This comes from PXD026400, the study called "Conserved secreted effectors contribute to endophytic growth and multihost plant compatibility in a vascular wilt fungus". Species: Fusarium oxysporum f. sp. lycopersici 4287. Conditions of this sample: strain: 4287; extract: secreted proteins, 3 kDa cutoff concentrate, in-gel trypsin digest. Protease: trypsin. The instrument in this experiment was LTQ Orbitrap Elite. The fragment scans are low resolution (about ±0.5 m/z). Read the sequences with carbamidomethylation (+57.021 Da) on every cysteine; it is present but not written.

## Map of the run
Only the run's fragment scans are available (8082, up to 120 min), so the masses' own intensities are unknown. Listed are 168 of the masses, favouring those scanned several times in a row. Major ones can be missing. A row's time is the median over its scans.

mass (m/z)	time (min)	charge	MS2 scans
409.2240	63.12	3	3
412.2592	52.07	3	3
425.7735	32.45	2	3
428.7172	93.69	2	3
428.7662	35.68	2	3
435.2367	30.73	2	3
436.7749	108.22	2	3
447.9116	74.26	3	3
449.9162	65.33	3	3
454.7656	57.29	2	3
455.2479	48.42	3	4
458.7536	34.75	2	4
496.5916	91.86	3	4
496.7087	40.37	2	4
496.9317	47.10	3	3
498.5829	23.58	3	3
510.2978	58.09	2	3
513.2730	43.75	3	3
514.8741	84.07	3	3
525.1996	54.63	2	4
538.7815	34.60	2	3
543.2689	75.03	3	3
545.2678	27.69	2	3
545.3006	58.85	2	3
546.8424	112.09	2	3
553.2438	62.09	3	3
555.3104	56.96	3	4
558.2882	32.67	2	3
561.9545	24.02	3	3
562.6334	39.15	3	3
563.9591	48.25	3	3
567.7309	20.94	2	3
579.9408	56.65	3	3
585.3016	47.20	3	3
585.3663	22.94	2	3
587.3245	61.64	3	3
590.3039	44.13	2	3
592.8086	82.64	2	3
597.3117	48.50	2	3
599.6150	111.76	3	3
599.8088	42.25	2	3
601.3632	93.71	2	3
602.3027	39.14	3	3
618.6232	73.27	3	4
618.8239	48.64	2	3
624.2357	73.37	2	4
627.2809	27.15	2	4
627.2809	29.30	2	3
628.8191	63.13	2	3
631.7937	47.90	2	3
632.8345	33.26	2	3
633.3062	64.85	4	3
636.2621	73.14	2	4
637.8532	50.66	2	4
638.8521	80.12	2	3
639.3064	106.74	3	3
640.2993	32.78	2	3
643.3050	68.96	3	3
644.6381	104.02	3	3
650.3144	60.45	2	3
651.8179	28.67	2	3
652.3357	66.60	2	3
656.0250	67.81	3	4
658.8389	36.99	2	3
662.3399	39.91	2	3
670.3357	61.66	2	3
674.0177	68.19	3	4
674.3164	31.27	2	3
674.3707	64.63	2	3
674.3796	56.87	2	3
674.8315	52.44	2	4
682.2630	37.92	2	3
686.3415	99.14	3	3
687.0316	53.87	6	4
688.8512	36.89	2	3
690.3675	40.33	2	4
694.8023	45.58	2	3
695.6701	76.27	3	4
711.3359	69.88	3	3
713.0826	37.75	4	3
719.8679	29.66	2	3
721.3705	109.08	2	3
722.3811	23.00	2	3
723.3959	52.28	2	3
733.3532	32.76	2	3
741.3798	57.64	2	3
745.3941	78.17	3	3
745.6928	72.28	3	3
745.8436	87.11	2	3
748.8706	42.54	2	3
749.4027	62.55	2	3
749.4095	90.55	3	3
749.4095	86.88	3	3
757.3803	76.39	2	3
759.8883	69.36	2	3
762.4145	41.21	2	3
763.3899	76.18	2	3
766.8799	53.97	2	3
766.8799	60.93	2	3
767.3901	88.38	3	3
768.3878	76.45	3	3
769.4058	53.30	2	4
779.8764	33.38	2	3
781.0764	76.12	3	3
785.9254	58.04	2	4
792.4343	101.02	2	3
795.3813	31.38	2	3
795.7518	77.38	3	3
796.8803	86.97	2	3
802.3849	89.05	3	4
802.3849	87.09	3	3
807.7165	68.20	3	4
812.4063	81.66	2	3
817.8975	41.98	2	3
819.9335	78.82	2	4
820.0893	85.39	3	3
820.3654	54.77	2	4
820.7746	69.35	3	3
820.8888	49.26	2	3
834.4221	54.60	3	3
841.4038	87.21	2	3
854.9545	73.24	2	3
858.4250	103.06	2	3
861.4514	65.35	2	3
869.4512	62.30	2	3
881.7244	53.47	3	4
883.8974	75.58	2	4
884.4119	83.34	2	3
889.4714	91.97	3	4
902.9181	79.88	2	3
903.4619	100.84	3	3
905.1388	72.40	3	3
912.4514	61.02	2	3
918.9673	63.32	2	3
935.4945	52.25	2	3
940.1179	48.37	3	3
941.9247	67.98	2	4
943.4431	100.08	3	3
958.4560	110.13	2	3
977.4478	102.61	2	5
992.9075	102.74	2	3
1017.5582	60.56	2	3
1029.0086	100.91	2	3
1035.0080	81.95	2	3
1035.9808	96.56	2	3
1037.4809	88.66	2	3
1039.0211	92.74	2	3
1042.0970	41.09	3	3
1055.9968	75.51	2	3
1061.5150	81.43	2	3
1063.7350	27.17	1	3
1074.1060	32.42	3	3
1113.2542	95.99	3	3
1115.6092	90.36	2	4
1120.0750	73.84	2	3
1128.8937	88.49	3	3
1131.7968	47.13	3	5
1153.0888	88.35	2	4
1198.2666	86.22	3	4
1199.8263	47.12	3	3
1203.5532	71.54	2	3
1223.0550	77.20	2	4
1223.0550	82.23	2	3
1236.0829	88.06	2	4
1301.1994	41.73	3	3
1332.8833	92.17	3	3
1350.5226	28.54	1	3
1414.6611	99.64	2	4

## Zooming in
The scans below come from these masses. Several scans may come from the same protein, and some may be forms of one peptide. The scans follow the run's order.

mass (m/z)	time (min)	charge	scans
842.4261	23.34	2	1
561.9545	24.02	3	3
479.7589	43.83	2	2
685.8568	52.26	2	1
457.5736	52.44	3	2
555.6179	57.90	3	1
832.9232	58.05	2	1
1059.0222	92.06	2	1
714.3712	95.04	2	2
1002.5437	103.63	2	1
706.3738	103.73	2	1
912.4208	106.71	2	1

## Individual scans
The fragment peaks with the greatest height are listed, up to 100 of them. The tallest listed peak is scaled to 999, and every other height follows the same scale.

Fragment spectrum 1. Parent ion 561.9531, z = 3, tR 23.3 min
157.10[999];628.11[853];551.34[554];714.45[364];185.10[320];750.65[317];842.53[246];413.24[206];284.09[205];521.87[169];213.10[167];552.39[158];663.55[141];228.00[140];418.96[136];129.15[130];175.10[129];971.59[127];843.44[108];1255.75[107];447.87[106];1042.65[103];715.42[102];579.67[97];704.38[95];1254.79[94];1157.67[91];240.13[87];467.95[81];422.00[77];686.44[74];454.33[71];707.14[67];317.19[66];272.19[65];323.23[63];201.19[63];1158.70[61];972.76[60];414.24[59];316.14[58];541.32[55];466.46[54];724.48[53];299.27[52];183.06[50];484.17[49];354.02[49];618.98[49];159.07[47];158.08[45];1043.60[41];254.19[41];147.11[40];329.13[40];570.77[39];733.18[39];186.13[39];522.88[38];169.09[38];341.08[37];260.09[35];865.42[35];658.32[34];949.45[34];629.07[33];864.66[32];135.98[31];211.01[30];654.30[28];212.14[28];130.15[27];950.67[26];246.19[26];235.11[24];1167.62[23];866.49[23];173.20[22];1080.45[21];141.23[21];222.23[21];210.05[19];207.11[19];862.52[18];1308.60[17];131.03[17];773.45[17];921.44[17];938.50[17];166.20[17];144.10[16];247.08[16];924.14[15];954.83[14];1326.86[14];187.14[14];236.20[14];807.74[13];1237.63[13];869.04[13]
Matches: {"ALSSAPDAEKYPHAAR": "secure, 99%"}
Assigned peaks:
a2 or y1-H2O	157.10
y1	175.10
b2	185.10
y4++	228.00
y2	246.19
b3-H2O	254.19
b3	272.19
y3-H2O	299.27
y3	317.19
y11+++	418.96
y4	454.33
y9++	521.87
y5	551.34
y5 iso1	552.39
y10++	579.67
y11++	628.11
y12++	663.55
y13++	707.14
y6	714.45
y6 iso1	715.42
y14++	750.65
y7	842.53
y7 iso1	843.44
y8	971.59
y8 iso1	972.76
y9	1042.65
y9 iso1	1043.60
y10	1157.67
y10 iso1	1158.70
y11	1254.79

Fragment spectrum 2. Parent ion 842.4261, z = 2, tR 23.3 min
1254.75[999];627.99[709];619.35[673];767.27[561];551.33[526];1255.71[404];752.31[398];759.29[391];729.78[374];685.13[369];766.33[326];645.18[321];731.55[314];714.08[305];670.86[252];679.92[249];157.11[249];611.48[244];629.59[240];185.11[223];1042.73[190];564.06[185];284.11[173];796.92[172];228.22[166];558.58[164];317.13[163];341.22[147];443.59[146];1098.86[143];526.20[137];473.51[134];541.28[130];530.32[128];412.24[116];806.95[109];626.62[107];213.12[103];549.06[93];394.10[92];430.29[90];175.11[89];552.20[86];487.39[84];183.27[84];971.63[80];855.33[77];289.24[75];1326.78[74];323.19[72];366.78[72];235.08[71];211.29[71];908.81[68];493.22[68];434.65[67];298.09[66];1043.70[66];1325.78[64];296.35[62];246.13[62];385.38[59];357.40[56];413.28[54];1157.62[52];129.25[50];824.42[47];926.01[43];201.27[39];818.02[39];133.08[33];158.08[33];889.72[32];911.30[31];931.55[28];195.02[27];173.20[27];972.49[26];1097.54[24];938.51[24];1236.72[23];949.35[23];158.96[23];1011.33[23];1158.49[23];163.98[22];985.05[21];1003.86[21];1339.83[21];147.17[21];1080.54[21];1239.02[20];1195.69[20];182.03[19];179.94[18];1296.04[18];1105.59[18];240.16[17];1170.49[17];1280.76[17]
Same neutral mass as scan 1, in a different charge state and at about the same time. Recurring here: that scan's y2, y3, y5, y8, y9, y10, y11 and y11++.
Matches: {"ALSSAPDAEKYPHAAR": "secure, 99%"}
Assigned peaks:
a2 or y1-H2O	157.11
y1	175.11
b2	185.11
y2-H2O	228.22
y2	246.13
y3	317.13
b4-H2O	341.22
b5-H2O	412.24
b5	430.29
y5	551.33
y5 iso1	552.20
y11++	627.99
y15++	806.95
y8	971.63
y8 iso1	972.49
y9	1042.73
y9 iso1	1043.70
y10	1157.62
y10 iso1	1158.49
y11-H2O	1236.72
y11	1254.75
y11 iso1	1255.71
y12	1325.78

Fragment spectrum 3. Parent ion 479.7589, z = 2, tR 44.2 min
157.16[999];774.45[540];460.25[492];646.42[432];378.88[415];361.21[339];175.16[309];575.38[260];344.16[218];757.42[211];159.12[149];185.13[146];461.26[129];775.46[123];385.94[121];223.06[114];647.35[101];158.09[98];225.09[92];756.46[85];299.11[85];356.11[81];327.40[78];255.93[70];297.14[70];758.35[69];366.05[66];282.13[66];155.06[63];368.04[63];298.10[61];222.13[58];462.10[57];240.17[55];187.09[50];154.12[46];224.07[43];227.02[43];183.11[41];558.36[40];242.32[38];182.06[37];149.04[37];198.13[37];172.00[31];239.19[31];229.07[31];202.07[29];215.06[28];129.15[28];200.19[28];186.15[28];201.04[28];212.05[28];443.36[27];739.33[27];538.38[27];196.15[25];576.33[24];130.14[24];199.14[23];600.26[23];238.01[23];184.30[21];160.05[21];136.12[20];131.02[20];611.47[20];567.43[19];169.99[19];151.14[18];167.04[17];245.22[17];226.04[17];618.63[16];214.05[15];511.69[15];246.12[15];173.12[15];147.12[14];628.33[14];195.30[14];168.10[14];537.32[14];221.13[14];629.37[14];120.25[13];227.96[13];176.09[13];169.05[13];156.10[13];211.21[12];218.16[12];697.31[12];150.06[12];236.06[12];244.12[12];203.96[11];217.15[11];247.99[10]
Matches: {"AIQADVWR": "secure, 98%"}
Assigned peaks:
a2 or y1-H2O	157.16
W immonium	159.12
y1	175.16
b2	185.13
y2-NH3	344.16
y2	361.21
y6-H2O++	378.88
y3-NH3	443.36
y3	460.25
y3 iso1	461.26
y4-NH3	558.36
y4	575.38
y4 iso1	576.33
y5	646.42
y5 iso1	647.35
y6-H2O or a7	756.46
y6-NH3	757.42
y6-NH3 iso1	758.35
y6	774.45
y6 iso1	775.46

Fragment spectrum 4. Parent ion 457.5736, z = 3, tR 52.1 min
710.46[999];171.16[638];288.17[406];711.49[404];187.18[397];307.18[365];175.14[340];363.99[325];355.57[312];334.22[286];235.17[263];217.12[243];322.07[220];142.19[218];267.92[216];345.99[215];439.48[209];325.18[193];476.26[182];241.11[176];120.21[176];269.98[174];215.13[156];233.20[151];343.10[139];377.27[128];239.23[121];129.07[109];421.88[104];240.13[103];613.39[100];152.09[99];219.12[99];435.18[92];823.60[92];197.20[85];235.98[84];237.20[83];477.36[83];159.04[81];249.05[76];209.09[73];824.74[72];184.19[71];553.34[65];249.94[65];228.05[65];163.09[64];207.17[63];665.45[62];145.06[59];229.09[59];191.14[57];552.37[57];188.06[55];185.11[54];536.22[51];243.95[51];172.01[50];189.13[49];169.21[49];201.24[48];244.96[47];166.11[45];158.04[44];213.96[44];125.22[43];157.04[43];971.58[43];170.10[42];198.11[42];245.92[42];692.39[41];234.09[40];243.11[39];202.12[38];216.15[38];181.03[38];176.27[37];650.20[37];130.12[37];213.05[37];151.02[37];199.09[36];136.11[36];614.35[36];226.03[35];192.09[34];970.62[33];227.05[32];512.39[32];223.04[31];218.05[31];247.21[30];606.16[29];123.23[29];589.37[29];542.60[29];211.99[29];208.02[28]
Matches: {"LTDAFIPHVSDR": "secure, 99%"}
Assigned peaks:
F immonium	120.21
y1	175.14
a2	187.18
b2-H2O	197.20
b2	215.13
y5++	307.18
y6++	355.57
y3	377.27
b8-H2O++	439.48
y4	476.26
y5	613.39
y5 iso1	614.35
y6	710.46
y6 iso1	711.49
y7	823.60
y8	970.62

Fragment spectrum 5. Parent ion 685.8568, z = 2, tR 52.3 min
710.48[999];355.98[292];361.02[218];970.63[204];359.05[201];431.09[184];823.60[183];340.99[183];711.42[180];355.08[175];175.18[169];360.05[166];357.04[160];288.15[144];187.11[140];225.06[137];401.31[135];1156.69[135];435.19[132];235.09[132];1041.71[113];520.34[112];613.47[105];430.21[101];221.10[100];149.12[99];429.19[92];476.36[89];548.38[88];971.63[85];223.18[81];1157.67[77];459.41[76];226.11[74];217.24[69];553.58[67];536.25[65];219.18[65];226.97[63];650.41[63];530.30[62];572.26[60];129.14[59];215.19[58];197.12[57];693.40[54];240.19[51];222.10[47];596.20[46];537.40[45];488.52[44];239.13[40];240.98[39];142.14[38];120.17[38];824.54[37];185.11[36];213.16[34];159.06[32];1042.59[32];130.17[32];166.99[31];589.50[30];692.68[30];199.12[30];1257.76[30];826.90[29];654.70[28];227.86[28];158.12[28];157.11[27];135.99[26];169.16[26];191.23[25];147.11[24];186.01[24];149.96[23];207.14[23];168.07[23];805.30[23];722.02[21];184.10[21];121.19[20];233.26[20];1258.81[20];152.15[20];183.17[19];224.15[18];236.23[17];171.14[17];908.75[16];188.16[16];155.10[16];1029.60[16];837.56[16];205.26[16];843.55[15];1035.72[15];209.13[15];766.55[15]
The same neutral mass as scan 4, in a different charge state and at about the same time. Recurring here: scan 4's b2, y1, y4, y5, y6, y6++, y7 and y8.
Matches: {"LTDAFIPHVSDR": "secure, 99%"}
Assigned peaks:
F immonium	120.17
y1-NH3	158.12
y1	175.18
a2	187.11
b2	215.19
y6++	355.98
b4	401.31
y4-NH3	459.41
y4	476.36
a5	520.34
b5-H2O	530.30
b5	548.38
y5	613.47
y6-NH3	693.40
y6	710.48
y6 iso1	711.42
y7	823.60
y7 iso1	824.54
y8	970.63
y8 iso1	971.63
y9	1041.71
y9 iso1	1042.59
y10	1156.69
y10 iso1	1157.67
y11	1257.76
y11 iso1	1258.81

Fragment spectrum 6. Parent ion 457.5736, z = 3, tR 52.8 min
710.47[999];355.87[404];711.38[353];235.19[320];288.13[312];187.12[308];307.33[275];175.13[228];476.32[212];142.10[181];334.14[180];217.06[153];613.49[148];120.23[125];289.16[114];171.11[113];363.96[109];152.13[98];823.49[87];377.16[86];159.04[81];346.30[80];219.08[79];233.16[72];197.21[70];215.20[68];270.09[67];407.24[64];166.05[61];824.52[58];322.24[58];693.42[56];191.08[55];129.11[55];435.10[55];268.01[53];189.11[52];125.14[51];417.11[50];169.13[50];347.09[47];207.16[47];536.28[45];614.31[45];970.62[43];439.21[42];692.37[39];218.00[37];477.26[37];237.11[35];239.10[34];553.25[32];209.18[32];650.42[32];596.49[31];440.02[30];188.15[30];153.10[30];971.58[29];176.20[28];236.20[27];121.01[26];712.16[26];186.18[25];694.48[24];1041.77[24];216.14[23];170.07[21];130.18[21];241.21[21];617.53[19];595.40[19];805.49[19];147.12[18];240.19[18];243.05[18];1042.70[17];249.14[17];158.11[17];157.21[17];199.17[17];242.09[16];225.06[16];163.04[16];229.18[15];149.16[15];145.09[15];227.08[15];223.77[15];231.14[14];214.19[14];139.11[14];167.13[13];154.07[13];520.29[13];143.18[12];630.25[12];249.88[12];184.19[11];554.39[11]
The same precursor as scan 4. The peaks in common include that scan's y3, y4, y5, y5++, y6, y6++, y7 and y8.
Matches: {"LTDAFIPHVSDR": "secure, 99%"}
Assigned peaks:
F immonium	120.23
y1	175.13
a2	187.12
y3++	189.11
b2-H2O	197.21
b2	215.20
y5++	307.33
y6++	355.87
y3	377.16
y4	476.32
y4 iso1	477.26
y5	613.49
y5 iso1	614.31
y6-H2O	692.37
y6-NH3	693.42
y6-NH3 iso1	694.48
y6	710.47
y6 iso1	711.38
y7	823.49
y7 iso1	824.52
y8	970.62
y8 iso1	971.58

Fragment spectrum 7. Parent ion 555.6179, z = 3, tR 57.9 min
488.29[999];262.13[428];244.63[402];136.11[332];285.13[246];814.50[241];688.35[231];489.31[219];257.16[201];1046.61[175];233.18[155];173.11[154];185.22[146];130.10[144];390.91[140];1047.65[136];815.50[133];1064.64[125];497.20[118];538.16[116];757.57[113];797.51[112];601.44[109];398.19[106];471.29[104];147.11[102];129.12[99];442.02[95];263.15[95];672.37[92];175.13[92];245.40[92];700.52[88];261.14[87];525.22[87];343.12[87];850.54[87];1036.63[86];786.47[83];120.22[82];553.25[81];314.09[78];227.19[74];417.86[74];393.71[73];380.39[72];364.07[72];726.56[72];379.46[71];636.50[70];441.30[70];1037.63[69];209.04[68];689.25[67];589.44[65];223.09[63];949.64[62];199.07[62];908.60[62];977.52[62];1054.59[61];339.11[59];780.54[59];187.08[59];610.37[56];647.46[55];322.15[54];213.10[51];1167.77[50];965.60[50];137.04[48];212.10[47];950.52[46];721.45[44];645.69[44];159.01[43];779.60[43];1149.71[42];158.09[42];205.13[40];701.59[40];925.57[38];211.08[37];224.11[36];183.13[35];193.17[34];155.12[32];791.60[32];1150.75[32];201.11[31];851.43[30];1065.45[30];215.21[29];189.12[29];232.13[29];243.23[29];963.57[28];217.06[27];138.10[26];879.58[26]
Matches: {"GERPIFGGYSIPESR": "secure, 99%"}
Assigned peaks:
F immonium	120.22
Y immonium	136.11
y1	175.13
b2	187.08
y4++	244.63
y2	262.13
b3	343.12
b7++	379.46
y4-NH3	471.29
y4	488.29
b5	553.25
b11++	589.44
y5	601.44
a6	672.37
y6	688.35
y6 iso1	689.25
b6	700.52
b6 iso1	701.59
b7	757.57
b8	814.50
b8 iso1	815.50
y8	908.60
y9	965.60
b9	977.52
b10-H2O	1046.61
b10-H2O iso1	1047.65
b10	1064.64
b10 iso1	1065.45

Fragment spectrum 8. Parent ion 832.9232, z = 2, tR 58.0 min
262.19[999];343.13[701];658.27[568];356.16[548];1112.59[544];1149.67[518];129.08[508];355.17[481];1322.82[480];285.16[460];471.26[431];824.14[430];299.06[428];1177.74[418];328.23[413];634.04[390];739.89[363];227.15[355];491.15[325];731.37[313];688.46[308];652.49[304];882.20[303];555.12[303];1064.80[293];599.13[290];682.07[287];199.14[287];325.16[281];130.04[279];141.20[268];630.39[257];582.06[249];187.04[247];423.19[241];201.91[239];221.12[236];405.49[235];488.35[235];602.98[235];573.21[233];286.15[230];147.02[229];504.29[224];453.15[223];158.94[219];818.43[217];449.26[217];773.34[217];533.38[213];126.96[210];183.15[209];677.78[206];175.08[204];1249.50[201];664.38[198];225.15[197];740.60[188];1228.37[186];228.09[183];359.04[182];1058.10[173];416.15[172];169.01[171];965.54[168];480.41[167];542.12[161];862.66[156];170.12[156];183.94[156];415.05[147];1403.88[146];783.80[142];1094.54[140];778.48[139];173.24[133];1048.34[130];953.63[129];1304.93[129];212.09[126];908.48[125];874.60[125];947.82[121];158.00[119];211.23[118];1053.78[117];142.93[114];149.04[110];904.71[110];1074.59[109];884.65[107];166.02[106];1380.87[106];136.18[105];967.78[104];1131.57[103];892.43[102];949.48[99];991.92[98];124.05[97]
Same neutral mass as scan 7, in a different charge state and at about the same time. Recurring here: that scan's b3, b10, y1, y2, y4, y6, y8 and y9.
Matches: {"GERPIFGGYSIPESR": "secure, 99%"}
Assigned peaks:
Y immonium	136.18
b2-H2O	169.01
y1	175.08
b2	187.04
y2	262.19
b3-H2O	325.16
b3	343.13
b4-NH3	423.19
y4	488.35
y6	688.46
y13++	739.89
precursor-H2O++	824.14
y8	908.48
y9	965.54
b10	1064.80
y10	1112.59
b11	1177.74
y12	1322.82
b13	1403.88

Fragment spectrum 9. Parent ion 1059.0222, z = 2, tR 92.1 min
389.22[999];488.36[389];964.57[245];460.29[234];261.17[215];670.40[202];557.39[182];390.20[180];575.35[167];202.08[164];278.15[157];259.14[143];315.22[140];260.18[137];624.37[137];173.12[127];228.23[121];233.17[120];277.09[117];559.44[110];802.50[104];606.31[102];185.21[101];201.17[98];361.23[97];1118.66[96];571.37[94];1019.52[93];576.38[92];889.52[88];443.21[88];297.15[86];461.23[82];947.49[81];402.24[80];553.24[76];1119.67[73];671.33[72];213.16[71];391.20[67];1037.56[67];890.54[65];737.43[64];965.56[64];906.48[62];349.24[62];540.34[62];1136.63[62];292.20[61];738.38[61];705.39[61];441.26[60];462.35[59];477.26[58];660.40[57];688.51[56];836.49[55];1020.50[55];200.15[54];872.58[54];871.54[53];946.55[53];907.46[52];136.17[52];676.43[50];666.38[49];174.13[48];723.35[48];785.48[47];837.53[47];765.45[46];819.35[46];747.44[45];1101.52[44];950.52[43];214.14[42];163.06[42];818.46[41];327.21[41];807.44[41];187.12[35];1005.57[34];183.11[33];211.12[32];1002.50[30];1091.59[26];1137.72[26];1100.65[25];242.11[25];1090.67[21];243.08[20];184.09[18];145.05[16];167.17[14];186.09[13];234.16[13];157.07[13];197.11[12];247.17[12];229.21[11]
Matches: no confident match

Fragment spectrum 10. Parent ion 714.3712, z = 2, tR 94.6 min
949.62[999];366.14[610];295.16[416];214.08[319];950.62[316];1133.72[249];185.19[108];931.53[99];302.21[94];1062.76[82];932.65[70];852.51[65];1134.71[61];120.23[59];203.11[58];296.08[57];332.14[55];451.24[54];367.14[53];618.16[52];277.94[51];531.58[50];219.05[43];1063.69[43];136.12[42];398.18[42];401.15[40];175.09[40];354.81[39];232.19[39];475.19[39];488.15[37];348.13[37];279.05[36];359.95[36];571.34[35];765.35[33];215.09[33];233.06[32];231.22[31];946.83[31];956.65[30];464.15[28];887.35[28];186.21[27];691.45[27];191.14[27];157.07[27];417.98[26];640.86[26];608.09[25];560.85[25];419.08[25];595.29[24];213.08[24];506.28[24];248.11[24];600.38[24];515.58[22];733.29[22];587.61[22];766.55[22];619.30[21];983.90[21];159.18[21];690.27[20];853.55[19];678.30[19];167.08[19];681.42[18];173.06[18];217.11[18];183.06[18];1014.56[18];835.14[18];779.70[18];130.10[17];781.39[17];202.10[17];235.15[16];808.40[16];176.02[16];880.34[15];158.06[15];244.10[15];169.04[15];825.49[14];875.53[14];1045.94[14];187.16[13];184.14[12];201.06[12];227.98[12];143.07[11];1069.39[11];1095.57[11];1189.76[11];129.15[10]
Matches: {"FM[+15.9949]ALPSFSSVLGR": "secure, 99%"}
Assigned peaks:
y1-H2O	157.07
y1	175.09
y2-H2O	214.08
y2	232.19
b2	295.16
b3-H2O	348.13
b3	366.14
b3 iso1	367.14
a4	451.24
y5	531.58
y6-H2O	600.38
y7	765.35
y8	852.51
y8 iso1	853.55
y9-H2O	931.53
y9	949.62
y9 iso1	950.62
y10	1062.76
y10 iso1	1063.69
y11	1133.72
y11 iso1	1134.71

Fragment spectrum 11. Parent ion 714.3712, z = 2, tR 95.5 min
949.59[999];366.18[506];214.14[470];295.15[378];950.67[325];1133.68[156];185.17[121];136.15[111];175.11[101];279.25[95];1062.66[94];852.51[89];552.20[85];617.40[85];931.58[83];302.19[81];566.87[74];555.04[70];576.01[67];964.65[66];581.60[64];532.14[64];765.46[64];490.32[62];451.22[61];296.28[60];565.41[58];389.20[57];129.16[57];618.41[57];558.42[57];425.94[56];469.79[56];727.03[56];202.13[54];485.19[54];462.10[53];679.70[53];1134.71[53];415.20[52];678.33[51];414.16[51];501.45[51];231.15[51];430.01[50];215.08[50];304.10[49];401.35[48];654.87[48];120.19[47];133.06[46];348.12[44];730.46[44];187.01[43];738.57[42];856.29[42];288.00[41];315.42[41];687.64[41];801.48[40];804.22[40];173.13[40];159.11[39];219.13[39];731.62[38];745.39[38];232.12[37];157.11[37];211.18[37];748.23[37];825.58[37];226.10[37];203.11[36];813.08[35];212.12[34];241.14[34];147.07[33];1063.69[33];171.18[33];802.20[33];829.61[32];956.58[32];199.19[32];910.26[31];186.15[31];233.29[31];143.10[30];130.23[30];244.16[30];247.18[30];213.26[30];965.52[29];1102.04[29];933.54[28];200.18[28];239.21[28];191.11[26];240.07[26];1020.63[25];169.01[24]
Same precursor as scan 10. Shared peaks include scan 10's b3, y1, y2, y7, y8, y9, y10 and y11.
Matches: {"FM[+15.9949]ALPSFSSVLGR": "secure, 99%"}
Assigned peaks:
y1-H2O	157.11
y1	175.11
y2-H2O	214.14
y2	232.12
b2	295.15
b3-H2O	348.12
b3	366.18
y7	765.46
y8	852.51
y9-H2O	931.58
y9	949.59
y9 iso1	950.67
y10	1062.66
y10 iso1	1063.69
y11	1133.68
y11 iso1	1134.71

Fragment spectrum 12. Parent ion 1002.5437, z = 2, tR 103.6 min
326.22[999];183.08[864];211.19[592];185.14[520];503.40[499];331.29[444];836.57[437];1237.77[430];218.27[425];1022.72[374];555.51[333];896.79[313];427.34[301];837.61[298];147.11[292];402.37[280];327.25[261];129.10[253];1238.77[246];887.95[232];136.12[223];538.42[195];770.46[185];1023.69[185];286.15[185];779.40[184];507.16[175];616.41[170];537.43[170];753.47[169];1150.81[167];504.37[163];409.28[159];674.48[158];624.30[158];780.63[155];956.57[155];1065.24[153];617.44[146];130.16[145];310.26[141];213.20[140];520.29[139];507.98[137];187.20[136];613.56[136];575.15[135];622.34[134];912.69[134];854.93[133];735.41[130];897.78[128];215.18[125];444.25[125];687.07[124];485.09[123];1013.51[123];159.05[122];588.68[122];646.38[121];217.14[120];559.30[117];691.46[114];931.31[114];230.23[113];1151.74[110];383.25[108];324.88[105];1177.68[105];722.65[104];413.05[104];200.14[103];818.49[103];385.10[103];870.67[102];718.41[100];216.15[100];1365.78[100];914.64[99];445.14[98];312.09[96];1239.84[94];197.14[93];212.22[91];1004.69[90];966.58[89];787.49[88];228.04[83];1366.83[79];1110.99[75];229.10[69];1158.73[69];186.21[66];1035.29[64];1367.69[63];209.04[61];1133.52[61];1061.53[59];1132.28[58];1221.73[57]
Matches: {"IVPLDTQSQWGYITALAK": "secure, 99%"}
Assigned peaks:
Y immonium	136.12
y1	147.11
W immonium	159.05
a2	185.14
b2	213.20
y2	218.27
b3	310.26
y3	331.29
y4	402.37
y5	503.40
y5 iso1	504.37
b5	538.42
y6	616.41
y8	836.57
y16++	896.79
y9-H2O	1004.69
y9	1022.72
y9 iso1	1023.69
y10 or b10-H2O	1150.81
y11	1237.77
y11 iso1	1238.77
y12	1365.78
y12 iso1	1366.83

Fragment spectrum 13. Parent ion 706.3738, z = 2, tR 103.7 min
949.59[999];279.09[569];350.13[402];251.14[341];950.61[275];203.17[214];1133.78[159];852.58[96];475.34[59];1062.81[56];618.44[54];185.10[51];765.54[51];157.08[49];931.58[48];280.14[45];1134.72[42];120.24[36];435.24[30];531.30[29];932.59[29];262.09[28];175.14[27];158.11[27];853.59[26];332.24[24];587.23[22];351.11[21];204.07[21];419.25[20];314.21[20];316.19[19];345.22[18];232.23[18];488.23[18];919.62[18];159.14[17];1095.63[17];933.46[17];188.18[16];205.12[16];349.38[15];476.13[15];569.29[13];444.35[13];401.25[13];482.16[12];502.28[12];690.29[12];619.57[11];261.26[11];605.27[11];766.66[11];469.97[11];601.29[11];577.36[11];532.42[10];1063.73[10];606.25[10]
Relative to scan 10, the neutral mass is about 15.99 Da lighter. The peaks in common include that scan's y1, y5, y7, y8, y9, y10 and y11. Shifted by that mass: scan 10's b2 to 279.09, b3 to 350.13.
Matches: {"FMALPSFSSVLGR": "secure, 99%"}
Assigned peaks:
y1-H2O	157.08
y1	175.14
a2	251.14
b2	279.09
b3-H2O	332.24
b3	350.13
b3 iso1	351.11
a4	435.24
y9++	475.34
y5	531.30
y6	618.44
y6 iso1	619.57
y7	765.54
y7 iso1	766.66
y8	852.58
y9-H2O	931.58
y9	949.59
y10	1062.81
y10 iso1	1063.73
y11	1133.78
y11 iso1	1134.72

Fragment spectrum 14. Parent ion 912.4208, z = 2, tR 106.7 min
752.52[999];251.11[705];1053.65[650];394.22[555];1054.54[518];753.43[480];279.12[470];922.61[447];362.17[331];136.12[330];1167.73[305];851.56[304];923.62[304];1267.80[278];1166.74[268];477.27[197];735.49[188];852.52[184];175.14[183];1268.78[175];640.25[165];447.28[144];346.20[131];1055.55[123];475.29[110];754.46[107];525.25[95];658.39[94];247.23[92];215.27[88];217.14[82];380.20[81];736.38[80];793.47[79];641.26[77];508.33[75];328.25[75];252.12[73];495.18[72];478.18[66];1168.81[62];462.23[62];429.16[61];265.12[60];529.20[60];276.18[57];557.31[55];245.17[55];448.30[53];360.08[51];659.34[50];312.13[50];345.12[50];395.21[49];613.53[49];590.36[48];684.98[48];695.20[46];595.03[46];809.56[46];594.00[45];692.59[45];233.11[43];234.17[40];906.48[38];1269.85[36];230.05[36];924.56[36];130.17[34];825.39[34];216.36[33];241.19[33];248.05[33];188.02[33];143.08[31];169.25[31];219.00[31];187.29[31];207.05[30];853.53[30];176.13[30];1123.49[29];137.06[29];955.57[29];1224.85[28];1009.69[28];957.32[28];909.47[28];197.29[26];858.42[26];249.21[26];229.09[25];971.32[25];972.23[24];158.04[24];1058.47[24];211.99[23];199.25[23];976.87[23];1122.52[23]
Matches: {"DYDYTIMAVPFTMTR": "secure, 99%"}
Assigned peaks:
Y immonium	136.12
y1	175.14
a2	251.11
y2	276.18
b2	279.12
b3	394.22
b3 iso1	395.21
y4	508.33
b4	557.31
b5-H2O	640.25
b5-H2O iso1	641.26
b5	658.39
b5 iso1	659.34
y6-NH3	735.49
y6-NH3 iso1	736.38
y6	752.52
y6 iso1	753.43
y7	851.56
y7 iso1	852.52
y8	922.61
y8 iso1	923.62
b8-H2O	955.57
y9	1053.65
y9 iso1	1054.54
y10	1166.74
y11	1267.80
y11 iso1	1268.78

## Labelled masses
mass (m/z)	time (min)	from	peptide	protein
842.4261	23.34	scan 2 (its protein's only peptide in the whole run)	ALSSAPDAEKYPHAAR	Elongation factor 1-beta (A0A0J9U637) (rests on one peptide)
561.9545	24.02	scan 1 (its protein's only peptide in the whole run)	ALSSAPDAEKYPHAAR	Elongation factor 1-beta (A0A0J9U637) (rests on one peptide)
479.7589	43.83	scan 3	AIQADVWR	L-amino-acid oxidase (A0A0J9UXJ2)
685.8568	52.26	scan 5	LTDAFIPHVSDR	L-amino-acid oxidase (A0A0J9UXJ2)
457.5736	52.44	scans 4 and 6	LTDAFIPHVSDR	L-amino-acid oxidase (A0A0J9UXJ2)
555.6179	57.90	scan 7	GERPIFGGYSIPESR	L-amino-acid oxidase (A0A0J9UXJ2)
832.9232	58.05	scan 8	GERPIFGGYSIPESR	L-amino-acid oxidase (A0A0J9UXJ2)
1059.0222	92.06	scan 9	unknown	-
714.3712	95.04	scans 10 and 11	FM[+15.9949]ALPSFSSVLGR	L-amino-acid oxidase (A0A0J9UXJ2)
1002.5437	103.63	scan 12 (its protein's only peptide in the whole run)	IVPLDTQSQWGYITALAK	Uncharacterized protein (A0A0J9VB31) (rests on one peptide)
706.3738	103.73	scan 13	FMALPSFSSVLGR	L-amino-acid oxidase (A0A0J9UXJ2)
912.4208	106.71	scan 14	DYDYTIMAVPFTMTR	L-amino-acid oxidase (A0A0J9UXJ2)

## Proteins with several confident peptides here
- Scans 3, 4, 5, 6, 7, 8, 10, 11, 13 and 14: 5 peptides of L-amino-acid oxidase (FOXG_05815, A0A0J9UXJ2). These scans cover residues 236-243, 319-330, 369-396 and 423-437 of its 594 residues.